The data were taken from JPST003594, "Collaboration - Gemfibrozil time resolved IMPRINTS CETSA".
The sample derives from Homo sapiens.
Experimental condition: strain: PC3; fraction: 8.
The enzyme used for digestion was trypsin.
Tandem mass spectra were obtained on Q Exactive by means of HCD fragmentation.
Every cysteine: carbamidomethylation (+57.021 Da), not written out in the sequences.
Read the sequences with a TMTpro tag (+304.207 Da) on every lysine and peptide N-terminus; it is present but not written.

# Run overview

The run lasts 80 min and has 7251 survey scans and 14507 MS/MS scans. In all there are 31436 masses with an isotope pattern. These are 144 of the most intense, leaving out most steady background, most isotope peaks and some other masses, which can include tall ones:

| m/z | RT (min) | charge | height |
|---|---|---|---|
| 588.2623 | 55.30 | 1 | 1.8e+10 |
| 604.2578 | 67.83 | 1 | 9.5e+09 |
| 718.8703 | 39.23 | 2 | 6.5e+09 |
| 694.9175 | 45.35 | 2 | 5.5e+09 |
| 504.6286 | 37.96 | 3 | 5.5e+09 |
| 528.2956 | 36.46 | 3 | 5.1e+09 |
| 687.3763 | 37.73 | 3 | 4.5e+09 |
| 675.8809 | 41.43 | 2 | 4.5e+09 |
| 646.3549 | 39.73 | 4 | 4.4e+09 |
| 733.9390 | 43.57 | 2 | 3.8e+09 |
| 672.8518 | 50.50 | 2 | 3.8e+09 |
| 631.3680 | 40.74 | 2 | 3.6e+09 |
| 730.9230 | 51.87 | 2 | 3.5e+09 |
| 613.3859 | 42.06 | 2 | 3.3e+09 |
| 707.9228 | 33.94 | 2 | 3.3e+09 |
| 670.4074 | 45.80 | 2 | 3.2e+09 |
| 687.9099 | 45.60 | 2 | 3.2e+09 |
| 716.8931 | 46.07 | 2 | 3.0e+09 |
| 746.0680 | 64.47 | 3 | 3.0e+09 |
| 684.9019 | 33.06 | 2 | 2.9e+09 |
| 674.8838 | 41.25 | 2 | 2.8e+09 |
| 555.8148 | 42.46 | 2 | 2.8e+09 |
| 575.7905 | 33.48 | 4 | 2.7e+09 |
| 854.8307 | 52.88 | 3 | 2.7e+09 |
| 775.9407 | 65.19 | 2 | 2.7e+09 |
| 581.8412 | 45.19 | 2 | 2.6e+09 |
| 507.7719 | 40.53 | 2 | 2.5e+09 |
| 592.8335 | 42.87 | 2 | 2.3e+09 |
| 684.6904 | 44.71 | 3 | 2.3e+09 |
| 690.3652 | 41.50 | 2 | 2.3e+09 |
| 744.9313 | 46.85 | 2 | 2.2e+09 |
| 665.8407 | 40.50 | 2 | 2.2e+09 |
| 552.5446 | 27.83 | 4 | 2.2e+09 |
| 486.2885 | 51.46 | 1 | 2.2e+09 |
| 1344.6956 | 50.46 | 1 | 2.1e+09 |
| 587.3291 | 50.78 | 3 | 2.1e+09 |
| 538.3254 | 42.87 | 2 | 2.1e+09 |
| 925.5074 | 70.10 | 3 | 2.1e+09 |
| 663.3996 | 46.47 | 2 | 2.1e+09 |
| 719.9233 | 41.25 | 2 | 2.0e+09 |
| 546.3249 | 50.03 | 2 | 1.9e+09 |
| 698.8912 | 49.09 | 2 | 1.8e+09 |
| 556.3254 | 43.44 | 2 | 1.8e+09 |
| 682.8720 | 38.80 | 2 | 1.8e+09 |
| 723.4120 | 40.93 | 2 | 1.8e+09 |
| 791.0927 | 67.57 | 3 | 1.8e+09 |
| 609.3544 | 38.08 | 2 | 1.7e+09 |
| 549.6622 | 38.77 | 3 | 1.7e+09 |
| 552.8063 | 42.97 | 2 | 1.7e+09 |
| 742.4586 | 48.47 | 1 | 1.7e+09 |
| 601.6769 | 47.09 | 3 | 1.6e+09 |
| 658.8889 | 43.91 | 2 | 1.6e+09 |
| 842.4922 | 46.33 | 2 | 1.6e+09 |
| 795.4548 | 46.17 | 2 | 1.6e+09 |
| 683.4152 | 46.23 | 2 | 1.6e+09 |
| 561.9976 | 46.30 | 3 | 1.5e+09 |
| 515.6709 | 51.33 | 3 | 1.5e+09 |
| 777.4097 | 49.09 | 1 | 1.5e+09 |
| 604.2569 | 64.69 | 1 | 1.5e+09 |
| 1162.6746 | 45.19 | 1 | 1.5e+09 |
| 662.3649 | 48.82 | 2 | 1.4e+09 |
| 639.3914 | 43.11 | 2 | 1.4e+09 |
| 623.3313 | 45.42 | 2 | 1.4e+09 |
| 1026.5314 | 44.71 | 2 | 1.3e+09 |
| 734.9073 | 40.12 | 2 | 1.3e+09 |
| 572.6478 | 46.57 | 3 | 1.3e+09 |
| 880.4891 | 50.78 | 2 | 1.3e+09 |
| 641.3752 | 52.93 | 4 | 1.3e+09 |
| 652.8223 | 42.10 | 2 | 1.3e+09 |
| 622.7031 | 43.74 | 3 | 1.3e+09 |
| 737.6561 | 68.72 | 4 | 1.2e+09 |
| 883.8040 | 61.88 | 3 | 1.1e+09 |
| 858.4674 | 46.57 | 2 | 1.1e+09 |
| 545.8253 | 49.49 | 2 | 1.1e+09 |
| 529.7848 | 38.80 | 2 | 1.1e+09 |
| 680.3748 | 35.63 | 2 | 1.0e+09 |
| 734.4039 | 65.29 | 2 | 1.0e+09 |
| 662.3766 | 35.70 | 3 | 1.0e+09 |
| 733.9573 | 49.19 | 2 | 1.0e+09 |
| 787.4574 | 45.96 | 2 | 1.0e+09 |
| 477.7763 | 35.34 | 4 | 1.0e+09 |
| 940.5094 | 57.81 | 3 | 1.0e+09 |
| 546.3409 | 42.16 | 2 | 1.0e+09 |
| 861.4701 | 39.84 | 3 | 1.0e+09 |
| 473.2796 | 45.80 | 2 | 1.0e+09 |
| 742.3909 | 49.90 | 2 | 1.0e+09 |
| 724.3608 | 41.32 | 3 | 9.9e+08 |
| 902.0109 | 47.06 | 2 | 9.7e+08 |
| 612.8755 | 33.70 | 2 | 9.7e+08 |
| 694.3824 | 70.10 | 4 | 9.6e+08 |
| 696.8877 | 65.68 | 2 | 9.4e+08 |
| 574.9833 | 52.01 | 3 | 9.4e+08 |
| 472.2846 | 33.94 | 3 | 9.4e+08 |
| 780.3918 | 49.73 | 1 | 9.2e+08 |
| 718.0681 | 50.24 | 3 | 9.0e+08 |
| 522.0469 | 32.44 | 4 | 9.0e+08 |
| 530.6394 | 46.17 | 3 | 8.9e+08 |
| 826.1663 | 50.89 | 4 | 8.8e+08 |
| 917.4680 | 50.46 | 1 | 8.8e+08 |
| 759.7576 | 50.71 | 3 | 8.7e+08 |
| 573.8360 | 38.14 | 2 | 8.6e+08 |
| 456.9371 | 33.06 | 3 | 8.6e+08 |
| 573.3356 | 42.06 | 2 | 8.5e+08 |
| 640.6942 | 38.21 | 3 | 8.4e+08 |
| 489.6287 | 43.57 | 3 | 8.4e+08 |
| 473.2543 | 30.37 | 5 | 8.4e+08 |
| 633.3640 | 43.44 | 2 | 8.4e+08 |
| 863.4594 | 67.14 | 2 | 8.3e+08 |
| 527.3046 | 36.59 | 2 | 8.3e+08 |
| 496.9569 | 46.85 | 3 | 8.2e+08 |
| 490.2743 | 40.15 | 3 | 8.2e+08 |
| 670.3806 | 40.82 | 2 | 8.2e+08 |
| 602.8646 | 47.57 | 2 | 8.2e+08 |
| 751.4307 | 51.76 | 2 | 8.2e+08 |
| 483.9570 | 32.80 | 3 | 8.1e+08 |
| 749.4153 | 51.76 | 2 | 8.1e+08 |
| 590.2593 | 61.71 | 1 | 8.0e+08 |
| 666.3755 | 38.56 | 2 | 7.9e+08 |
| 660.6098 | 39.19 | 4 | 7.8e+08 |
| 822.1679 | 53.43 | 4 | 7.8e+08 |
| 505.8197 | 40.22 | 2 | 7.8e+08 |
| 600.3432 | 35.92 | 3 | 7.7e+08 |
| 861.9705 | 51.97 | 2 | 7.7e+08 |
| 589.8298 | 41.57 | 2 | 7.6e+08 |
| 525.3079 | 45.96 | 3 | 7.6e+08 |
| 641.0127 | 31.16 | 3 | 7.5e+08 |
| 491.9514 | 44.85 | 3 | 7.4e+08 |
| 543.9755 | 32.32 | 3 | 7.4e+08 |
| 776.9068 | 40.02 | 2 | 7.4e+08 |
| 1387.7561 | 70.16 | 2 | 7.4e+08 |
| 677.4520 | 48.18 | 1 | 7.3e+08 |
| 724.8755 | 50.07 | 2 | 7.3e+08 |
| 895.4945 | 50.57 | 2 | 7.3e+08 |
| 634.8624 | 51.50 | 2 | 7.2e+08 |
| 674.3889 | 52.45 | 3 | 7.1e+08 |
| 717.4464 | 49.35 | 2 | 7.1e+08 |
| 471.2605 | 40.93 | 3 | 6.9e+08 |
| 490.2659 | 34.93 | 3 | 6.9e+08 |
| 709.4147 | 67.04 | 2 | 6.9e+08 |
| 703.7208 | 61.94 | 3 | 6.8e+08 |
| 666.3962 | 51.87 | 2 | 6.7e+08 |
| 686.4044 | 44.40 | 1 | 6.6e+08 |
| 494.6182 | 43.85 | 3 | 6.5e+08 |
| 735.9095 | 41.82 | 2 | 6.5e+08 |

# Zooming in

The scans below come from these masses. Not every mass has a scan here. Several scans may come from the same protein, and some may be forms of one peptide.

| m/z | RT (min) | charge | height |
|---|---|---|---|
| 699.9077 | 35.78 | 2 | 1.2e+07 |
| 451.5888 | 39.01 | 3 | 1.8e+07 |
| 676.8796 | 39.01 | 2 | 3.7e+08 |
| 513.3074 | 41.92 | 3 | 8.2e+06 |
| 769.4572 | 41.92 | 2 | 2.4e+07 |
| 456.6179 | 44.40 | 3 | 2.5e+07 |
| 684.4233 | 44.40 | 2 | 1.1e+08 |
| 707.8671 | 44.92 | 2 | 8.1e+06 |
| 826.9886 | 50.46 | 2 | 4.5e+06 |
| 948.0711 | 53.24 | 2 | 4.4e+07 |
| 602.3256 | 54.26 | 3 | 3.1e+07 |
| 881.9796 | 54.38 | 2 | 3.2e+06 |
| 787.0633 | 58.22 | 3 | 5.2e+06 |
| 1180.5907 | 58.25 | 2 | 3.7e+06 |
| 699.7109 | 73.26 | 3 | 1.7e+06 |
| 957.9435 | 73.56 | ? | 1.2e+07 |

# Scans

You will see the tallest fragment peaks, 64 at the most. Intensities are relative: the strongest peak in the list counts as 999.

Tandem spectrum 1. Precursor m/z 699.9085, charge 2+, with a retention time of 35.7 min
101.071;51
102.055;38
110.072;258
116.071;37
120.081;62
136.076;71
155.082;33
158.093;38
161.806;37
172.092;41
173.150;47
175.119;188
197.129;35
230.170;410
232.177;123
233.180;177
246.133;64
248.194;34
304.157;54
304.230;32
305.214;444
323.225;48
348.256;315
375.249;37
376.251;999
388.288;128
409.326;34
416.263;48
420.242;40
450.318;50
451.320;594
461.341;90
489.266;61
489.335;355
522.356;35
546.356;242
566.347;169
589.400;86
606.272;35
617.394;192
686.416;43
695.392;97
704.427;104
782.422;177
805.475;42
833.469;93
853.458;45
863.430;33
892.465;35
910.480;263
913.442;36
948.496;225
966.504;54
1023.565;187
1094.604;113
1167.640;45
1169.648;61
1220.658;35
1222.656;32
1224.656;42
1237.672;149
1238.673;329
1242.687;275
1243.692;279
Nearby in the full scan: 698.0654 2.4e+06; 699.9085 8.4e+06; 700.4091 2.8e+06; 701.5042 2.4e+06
Peak annotations: {"y1 +K": 451.320, "y2 +D": 566.347, "y3 +E": 695.392, "y4 +S": 782.422, "y5 +A": 853.458, "y6 +G": 910.480, "y7 +I": 1023.565, "b1 +A": 376.251, "b2 +I": 489.335, "b3 +G": 546.356, "b4 +A": 617.394, "b5 +S": 704.427, "b6 +E": 833.469, "b7 +D": 948.496, "y6-18": 892.465, "b5-18": 686.416, "a1": 348.256, "a2": 461.341, "a4": 589.400, "a6": 805.475, "imm(E)": 102.055, "intact tag": 305.214}
Interpretation: AIGASEDK
Conf.: 99%
From: Dihydrolipoyllysine-residue acetyltransferase component of pyruvate dehydrogenase complex, mitochondrial (DLAT, P10515)

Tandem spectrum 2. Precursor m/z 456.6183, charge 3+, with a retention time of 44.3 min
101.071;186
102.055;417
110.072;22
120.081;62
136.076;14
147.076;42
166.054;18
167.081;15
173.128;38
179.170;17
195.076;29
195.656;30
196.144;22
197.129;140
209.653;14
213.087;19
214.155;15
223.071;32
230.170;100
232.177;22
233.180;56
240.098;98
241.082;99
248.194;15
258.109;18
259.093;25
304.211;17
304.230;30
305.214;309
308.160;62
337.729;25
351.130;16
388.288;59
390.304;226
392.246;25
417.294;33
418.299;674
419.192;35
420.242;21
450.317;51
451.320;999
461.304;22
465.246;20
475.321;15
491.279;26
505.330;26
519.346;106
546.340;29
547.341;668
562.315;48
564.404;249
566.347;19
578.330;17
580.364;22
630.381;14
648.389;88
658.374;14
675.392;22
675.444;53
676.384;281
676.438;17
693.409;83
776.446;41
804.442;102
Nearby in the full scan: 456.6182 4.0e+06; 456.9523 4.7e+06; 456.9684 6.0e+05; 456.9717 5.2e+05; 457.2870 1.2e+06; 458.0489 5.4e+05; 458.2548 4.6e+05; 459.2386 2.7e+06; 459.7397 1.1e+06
Peak annotations: {"y1 +K": 451.320, "y2 +I": 564.404, "b1 +L": 418.299, "b2 +E": 547.341, "b3 +E": 676.384, "b5 +AG": 804.442, "b3-18": 658.374, "a1": 390.304, "a2": 519.346, "a3": 648.389, "a5": 776.446, "internal EAG-18": 240.098, "internal EE-18": 241.082, "internal EAG": 258.109, "internal EE": 259.093, "imm(E)": 102.055, "intact tag": 305.214}
Interpretation: LEEAGIK
Conf.: 95%
From: Terminal nucleotidyltransferase 5C (TENT5C, Q5VWP2)

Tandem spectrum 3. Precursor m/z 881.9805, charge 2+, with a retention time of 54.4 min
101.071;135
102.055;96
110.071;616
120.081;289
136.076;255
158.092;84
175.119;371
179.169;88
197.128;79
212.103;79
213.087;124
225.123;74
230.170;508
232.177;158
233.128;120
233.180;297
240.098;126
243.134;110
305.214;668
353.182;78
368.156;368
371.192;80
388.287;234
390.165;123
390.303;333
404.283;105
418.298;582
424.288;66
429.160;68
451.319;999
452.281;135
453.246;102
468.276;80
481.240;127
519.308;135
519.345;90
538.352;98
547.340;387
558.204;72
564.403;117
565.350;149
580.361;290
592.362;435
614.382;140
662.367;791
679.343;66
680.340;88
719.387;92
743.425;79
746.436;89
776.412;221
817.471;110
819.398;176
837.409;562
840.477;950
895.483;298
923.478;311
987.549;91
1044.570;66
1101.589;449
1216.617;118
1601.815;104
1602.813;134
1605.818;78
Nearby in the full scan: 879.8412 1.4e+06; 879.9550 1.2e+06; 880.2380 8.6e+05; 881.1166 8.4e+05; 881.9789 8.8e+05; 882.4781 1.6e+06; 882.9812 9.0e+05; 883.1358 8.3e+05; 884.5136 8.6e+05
Peak annotations: {"y1 +K": 451.319, "y2 +E": 580.361, "y3 +Y": 743.425, "y4 +P": 840.477, "y5 +F": 987.549, "y6 +G": 1044.570, "y7 +G": 1101.589, "y8 +N[+0.9840]": 1216.617, "b1 +L": 418.298, "b2 +E": 547.340, "b3 +N[+0.9840]": 662.367, "b4 +G": 719.387, "b5 +G": 776.412, "b6 +F": 923.478, "a1": 390.303, "a2": 519.345, "a6": 895.483, "internal PYE": 390.165, "imm(E)": 102.055, "imm(F)": 120.081, "imm(Y)": 136.076, "intact tag": 305.214}
Interpretation: LEN[+0.9840]GGFPYEK
Conf.: 99%
From: Migration and invasion enhancer 1 (MIEN1, Q9BRT3)

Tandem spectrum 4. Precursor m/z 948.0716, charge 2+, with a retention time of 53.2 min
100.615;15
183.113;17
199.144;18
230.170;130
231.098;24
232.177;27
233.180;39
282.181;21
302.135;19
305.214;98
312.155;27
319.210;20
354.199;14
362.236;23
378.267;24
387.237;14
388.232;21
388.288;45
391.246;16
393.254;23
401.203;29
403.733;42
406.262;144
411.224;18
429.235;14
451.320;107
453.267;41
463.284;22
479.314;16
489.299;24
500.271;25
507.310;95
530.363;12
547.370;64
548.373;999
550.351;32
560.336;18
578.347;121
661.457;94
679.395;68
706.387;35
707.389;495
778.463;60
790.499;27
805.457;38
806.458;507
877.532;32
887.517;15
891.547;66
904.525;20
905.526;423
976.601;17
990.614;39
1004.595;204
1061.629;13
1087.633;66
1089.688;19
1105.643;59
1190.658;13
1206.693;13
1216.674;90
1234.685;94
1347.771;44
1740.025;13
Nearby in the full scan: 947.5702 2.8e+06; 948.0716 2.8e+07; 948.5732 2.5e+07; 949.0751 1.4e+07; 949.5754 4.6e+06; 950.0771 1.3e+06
Peak annotations: no assignments
Interpretation: not identified

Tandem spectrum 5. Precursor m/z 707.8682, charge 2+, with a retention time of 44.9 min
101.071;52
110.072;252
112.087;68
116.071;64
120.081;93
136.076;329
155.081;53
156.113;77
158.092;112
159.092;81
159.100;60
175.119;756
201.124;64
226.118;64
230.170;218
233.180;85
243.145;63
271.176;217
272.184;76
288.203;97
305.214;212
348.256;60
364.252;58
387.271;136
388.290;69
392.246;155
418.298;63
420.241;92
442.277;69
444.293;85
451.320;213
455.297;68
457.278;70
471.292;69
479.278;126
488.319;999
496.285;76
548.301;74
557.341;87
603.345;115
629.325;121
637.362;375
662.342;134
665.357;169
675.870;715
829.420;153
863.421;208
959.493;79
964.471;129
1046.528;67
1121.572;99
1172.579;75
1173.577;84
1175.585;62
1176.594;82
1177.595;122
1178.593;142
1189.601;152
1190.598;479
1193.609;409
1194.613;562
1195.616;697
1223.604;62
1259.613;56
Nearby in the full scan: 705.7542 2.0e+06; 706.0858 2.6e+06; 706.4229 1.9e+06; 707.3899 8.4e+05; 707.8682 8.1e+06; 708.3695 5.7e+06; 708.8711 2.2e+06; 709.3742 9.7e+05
Peak annotations: {"y1 +R": 175.119, "y2 +I": 288.203, "y3 +V": 387.271, "y4 +T": 488.319, "y5 +D": 603.345, "b1 +S": 392.246, "b2 +S": 479.278, "b3 +W": 665.357, "y1-17": 158.092, "y2-17": 271.176, "y4-17": 471.292, "y8-64": 959.493, "b5-64": 863.421, "b6-64": 964.471, "a1": 364.252, "a3": 637.362, "p-64^2": 675.870, "imm(R-17)": 112.087, "imm(W)": 159.092, "intact tag": 305.214}
Interpretation: SSWM[+15.9949]DTVIR
Conf.: 99%
From: Dihydrolipoyllysine-residue acetyltransferase component of pyruvate dehydrogenase complex, mitochondrial (DLAT, P10515)

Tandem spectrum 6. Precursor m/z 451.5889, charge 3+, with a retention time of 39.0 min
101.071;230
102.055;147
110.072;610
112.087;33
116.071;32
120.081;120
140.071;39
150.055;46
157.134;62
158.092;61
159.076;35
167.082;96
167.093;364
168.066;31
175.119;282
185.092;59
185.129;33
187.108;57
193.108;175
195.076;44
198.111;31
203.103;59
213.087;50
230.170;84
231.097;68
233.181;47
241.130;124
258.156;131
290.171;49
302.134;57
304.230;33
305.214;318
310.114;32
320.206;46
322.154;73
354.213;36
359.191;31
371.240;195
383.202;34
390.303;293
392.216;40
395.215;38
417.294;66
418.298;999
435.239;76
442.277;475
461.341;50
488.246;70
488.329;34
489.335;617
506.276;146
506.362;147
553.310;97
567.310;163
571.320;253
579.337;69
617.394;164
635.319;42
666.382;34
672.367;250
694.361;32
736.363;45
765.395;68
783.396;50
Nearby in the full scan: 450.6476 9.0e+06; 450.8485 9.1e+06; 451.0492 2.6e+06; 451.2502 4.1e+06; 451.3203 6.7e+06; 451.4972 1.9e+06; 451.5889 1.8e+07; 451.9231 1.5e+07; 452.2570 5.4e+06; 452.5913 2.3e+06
Peak annotations: {"y1 +R": 175.119, "y2 +M[+15.9949]": 322.154, "y3 +L": 435.239, "y4 +A": 506.276, "y5 +E": 635.319, "y6 +T": 736.363, "b1 +L": 418.298, "b2 +A": 489.335, "b3 +Q": 617.394, "y1-17": 158.092, "y2-64": 258.156, "y3-64": 371.240, "y4-64": 442.277, "y5-64": 571.320, "y6-64": 672.367, "a1": 390.303, "a2": 461.341, "internal TEA": 302.134, "imm(Q)": 101.071, "imm(E)": 102.055, "imm(R-17)": 112.087, "intact tag": 305.214}
Interpretation: LAQTEALM[+15.9949]R
Conf.: 99%
From: Glucose-6-phosphate isomerase (GPI, P06744)

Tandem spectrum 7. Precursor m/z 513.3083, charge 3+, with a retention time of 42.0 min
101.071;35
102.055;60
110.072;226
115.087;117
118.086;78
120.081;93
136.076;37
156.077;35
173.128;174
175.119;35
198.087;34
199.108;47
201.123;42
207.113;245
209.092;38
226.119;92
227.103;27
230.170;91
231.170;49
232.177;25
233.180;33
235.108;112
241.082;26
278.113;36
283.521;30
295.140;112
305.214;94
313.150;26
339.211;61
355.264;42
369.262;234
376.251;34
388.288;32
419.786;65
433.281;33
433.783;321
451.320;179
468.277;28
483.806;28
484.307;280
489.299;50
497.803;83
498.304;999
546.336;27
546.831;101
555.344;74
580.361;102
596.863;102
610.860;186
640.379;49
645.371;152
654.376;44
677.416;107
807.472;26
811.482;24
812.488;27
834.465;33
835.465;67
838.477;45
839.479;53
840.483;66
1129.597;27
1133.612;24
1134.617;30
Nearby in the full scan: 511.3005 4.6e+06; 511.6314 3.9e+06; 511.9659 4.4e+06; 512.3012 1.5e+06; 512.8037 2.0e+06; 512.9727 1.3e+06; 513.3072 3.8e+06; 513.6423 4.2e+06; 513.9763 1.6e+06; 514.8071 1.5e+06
Peak annotations: {"y1 +V": 118.086, "y2 +I": 231.170, "b1^2 +K": 369.262, "b2^2 +E": 433.783, "b3^2 +E": 498.304, "b4^2 +P": 546.831, "b5^2 +Q": 610.860, "b6^2 +S": 654.376, "b3-18^2": 489.299, "b6-18^2": 645.371, "internal PQS-18": 295.140, "internal PQS": 313.150, "imm(Q)": 101.071, "imm(E)": 102.055, "intact tag": 305.214}
Interpretation: KEEPQSIV
Conf.: 99%
From: High mobility group nucleosome-binding domain-containing protein 5 (HMGN5, P82970)

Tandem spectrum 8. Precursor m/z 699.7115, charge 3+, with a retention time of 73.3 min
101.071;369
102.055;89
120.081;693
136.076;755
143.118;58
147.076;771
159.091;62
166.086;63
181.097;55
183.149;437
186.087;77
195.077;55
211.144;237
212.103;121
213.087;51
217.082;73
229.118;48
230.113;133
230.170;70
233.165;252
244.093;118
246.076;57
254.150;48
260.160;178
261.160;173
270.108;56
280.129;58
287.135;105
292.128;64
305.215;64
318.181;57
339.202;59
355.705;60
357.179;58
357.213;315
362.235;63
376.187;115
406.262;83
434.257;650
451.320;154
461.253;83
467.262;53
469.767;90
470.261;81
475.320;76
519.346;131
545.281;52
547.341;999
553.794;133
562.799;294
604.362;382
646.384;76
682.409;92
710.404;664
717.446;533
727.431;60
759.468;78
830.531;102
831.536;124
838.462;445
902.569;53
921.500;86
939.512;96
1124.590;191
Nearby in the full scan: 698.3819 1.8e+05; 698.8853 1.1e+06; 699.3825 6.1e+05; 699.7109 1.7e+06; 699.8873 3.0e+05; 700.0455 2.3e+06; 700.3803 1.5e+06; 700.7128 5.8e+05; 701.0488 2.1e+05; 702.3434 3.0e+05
Peak annotations: {"y1 +Q": 147.076, "y2 +L": 260.160, "y3 +P": 357.213, "b1 +E": 434.257, "b2 +I": 547.341, "b3 +Y": 710.404, "b4 +Q": 838.462, "b5 +T": 939.512, "b7 +QG": 1124.590, "y3-18": 339.202, "y4-18": 467.262, "b5-18": 921.500, "a1": 406.262, "a2": 519.346, "a3": 682.409, "internal PL-28": 183.149, "internal QG": 186.087, "internal PL": 211.144, "internal QT-18": 212.103, "internal LD": 229.118, "internal QT": 230.113, "internal IF-28": 233.165, "internal DQ": 244.093, "internal IF": 261.160, "internal TQG": 287.135, "internal YQ": 292.128, "internal GIF": 318.181, "internal LDQ": 357.179, "internal FLD": 376.187, "imm(Q)": 101.071, "imm(E)": 102.055, "imm(F)": 120.081, "imm(Y)": 136.076, "intact tag": 305.215}
Interpretation: EIYQTQGIFLDQPLQ
Conf.: 99%
From: Triacylglycerol hydrolase DDHD2 (DDHD2, O94830)

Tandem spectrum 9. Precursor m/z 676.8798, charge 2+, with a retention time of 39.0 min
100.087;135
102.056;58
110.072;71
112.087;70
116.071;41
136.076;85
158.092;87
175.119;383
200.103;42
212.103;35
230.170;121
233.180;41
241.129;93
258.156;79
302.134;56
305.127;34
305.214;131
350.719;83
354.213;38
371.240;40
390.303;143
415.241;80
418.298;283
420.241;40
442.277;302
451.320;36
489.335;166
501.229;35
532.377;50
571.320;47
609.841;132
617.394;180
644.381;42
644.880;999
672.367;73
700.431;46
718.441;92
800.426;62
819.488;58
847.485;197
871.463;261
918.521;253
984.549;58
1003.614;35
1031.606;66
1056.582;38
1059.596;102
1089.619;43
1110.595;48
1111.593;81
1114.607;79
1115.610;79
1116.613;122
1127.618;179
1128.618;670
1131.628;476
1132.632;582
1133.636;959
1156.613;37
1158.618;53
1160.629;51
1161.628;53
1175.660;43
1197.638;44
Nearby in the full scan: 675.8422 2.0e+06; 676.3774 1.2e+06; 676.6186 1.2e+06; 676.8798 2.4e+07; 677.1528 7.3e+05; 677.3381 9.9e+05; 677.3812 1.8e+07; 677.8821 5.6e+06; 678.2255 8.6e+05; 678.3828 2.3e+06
Same neutral mass as scan 6, at another charge and at about the same time. Shared peaks include scan 6's b1, b2, b3 and y1.
Peak annotations: {"y1 +R": 175.119, "b1 +L": 418.298, "b2 +A": 489.335, "b3 +Q": 617.394, "b4 +T": 718.441, "b5 +E": 847.485, "b6 +A": 918.521, "b7 +L": 1031.606, "y1-17": 158.092, "y2-64": 258.156, "y2-17": 305.127, "y3-64": 371.240, "y4-64": 442.277, "y5-64": 571.320, "y6-64": 672.367, "y7-64": 800.426, "y8-64": 871.463, "b4-18": 700.431, "b8-18": 1160.629, "a1": 390.303, "a5": 819.488, "a7": 1003.614, "p-64^2": 644.880, "internal TEA": 302.134, "imm(E)": 102.056, "imm(R-17)": 112.087, "intact tag": 305.214, "b8-18 isotope": 1161.628}
Interpretation: LAQTEALM[+15.9949]R
Conf.: 99%
From: Glucose-6-phosphate isomerase (GPI, P06744)

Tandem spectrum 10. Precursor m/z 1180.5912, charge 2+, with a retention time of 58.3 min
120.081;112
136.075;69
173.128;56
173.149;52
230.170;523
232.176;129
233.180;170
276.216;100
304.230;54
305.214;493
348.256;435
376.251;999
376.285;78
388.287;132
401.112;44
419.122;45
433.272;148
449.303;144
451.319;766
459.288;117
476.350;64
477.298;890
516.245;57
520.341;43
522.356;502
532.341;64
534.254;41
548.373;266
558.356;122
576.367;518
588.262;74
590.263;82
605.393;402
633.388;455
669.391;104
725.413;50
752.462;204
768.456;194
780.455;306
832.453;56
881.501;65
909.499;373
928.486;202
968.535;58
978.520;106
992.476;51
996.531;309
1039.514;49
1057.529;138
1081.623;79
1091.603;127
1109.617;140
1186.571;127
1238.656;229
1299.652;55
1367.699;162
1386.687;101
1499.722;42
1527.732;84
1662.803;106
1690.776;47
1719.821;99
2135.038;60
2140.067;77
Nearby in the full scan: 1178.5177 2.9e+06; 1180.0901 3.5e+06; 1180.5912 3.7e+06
Peak annotations: {"y1 +K": 451.319, "y2 +A": 522.356, "y3 +M[+15.9949]": 669.391, "y4 +Y": 832.453, "y5 +C": 992.476, "b1 +A": 376.251, "b2 +T": 477.298, "b3 +V": 576.367, "b4 +G": 633.388, "b5 +F": 780.455, "b6 +E": 909.499, "b7 +S": 996.531, "b8 +L": 1109.617, "b9 +E": 1238.656, "b10 +E": 1367.699, "b11 +C": 1527.732, "y4-64": 768.456, "y5-64": 928.486, "y6-64": 1057.529, "y7-64": 1186.571, "y8-64": 1299.652, "y9-64": 1386.687, "y11-64": 1662.803, "y12-64": 1719.821, "b2-18": 459.288, "b3-18": 558.356, "b7-18": 978.520, "b8-18": 1091.603, "a1": 348.256, "a2": 449.303, "a3": 548.373, "a4": 605.393, "a5": 752.462, "a6": 881.501, "a7": 968.535, "a8": 1081.623, "internal EEC-18": 401.112, "internal EEC": 419.122, "imm(F)": 120.081, "imm(Y)": 136.075, "intact tag": 305.214}
Interpretation: ATVGFESLEECYM[+15.9949]AK via the M+1 peak
Conf.: 99%
From: Dihydrolipoyllysine-residue acetyltransferase component of pyruvate dehydrogenase complex, mitochondrial (DLAT, P10515)

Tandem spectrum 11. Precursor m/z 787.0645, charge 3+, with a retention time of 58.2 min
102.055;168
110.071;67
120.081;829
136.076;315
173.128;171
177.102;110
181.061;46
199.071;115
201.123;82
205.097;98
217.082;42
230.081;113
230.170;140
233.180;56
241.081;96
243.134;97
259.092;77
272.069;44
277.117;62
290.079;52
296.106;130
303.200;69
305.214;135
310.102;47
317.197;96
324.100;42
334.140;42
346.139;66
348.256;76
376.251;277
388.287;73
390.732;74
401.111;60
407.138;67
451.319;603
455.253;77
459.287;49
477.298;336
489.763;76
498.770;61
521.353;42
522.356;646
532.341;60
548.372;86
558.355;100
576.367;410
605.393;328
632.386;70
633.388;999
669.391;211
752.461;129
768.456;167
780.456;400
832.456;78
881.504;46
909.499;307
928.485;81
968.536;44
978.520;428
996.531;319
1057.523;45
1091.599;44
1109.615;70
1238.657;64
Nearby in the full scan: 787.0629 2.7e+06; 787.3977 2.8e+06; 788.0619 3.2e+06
Peak annotations: {"y1 +K": 451.319, "y2 +A": 522.356, "y3 +M[+15.9949]": 669.391, "y4 +Y": 832.456, "b1 +A": 376.251, "b2 +T": 477.298, "b3 +V": 576.367, "b4 +G": 633.388, "b5 +F": 780.456, "b6 +E": 909.499, "b7 +S": 996.531, "b8 +L": 1109.615, "b9 +E": 1238.657, "y4-64": 768.456, "y5-64": 928.485, "y6-64": 1057.523, "b2-18": 459.287, "b3-18": 558.355, "b7-18": 978.520, "b8-18": 1091.599, "a1": 348.256, "a3": 548.372, "a4": 605.393, "a5": 752.461, "a6": 881.504, "a7": 968.536, "internal TV-28": 173.128, "internal GF-28": 177.102, "internal ES-18": 199.071, "internal TV": 201.123, "internal GF": 205.097, "internal ES": 217.082, "internal EE-18": 241.081, "internal LE": 243.134, "internal EE": 259.092, "internal EC-18": 272.069, "internal FE": 277.117, "internal EC": 290.079, "internal CY-28": 296.106, "internal CY": 324.100, "internal GFE": 334.140, "imm(E)": 102.055, "imm(F)": 120.081, "imm(Y)": 136.076, "intact tag": 305.214}
Interpretation: ATVGFESLEECYM[+15.9949]AK
Conf.: 99%
From: Dihydrolipoyllysine-residue acetyltransferase component of pyruvate dehydrogenase complex, mitochondrial (DLAT, P10515)

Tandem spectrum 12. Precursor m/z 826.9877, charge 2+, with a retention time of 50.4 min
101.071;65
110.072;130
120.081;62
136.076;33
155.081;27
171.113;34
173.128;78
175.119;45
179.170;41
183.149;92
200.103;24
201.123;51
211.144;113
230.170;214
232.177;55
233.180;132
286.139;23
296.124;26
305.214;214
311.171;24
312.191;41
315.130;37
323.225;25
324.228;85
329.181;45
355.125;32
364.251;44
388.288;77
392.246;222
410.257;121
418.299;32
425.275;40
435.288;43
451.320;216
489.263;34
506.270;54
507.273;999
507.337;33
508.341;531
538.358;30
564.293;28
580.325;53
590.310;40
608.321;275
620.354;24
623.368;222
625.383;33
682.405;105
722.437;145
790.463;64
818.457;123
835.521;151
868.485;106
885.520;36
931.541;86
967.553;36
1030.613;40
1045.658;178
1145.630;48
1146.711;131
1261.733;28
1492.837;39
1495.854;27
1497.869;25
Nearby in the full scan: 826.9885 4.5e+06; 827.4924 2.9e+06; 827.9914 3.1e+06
Peak annotations: {"y1 +K": 451.320, "y2 +G": 508.341, "y3 +D": 623.368, "y4 +V": 722.437, "y5 +L": 835.521, "y7 +PI": 1045.658, "y8 +T": 1146.711, "y9 +N[+0.9840]": 1261.733, "b1 +S": 392.246, "b2 +N[+0.9840]": 507.273, "b3 +T": 608.321, "b5 +PI": 818.457, "b6 +L": 931.541, "b7 +V": 1030.613, "b8 +D": 1145.630, "b2-18": 489.263, "b3-18": 590.310, "a1": 364.251, "a3": 580.325, "a5": 790.463, "internal PI-28": 183.149, "internal PI": 211.144, "internal TPI": 312.191, "internal PIL": 324.228, "internal TPIL": 425.275, "intact tag": 305.214}
Interpretation: SN[+0.9840]TPILVDGK
Conf.: 99%
From: Glucose-6-phosphate isomerase (GPI, P06744)

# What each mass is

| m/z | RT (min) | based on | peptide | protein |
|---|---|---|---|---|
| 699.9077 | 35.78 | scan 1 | AIGASEDK | DLAT |
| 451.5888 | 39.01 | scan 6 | LAQTEALM[+15.9949]R | GPI |
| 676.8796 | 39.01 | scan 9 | LAQTEALM[+15.9949]R | GPI |
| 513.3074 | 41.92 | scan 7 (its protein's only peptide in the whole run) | KEEPQSIV | HMGN5 (rests on one peptide) |
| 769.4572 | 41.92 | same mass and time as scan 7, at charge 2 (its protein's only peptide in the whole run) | KEEPQSIV | HMGN5 (rests on one peptide) |
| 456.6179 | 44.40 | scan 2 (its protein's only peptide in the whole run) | LEEAGIK | TENT5C (rests on one peptide) |
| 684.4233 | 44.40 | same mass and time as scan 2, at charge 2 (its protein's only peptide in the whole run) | LEEAGIK | TENT5C (rests on one peptide) |
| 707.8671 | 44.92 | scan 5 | SSWM[+15.9949]DTVIR | DLAT |
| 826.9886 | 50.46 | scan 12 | SN[+0.9840]TPILVDGK | GPI |
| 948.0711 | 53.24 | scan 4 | unlabelled | - |
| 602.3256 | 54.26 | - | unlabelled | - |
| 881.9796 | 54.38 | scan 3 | LEN[+0.9840]GGFPYEK | MIEN1 |
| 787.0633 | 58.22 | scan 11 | ATVGFESLEECYM[+15.9949]AK | DLAT |
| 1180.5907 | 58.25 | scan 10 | ATVGFESLEECYM[+15.9949]AK via the M+1 peak | DLAT |
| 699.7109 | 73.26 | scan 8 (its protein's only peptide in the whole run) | EIYQTQGIFLDQPLQ | DDHD2 (rests on one peptide) |
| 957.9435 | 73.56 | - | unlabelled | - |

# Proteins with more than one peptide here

- Scans 1, 5, 10 and 11: 3 peptides of Dihydrolipoyllysine-residue acetyltransferase component of pyruvate dehydrogenase complex, mitochondrial (DLAT, P10515). These scans cover residues 133-147, 496-504 and 589-596 of its 647 residues.
- Scans 6, 9 and 12: 2 peptides of Glucose-6-phosphate isomerase (GPI, P06744). These scans cover residues 107-116 and 430-438 of its 558 residues.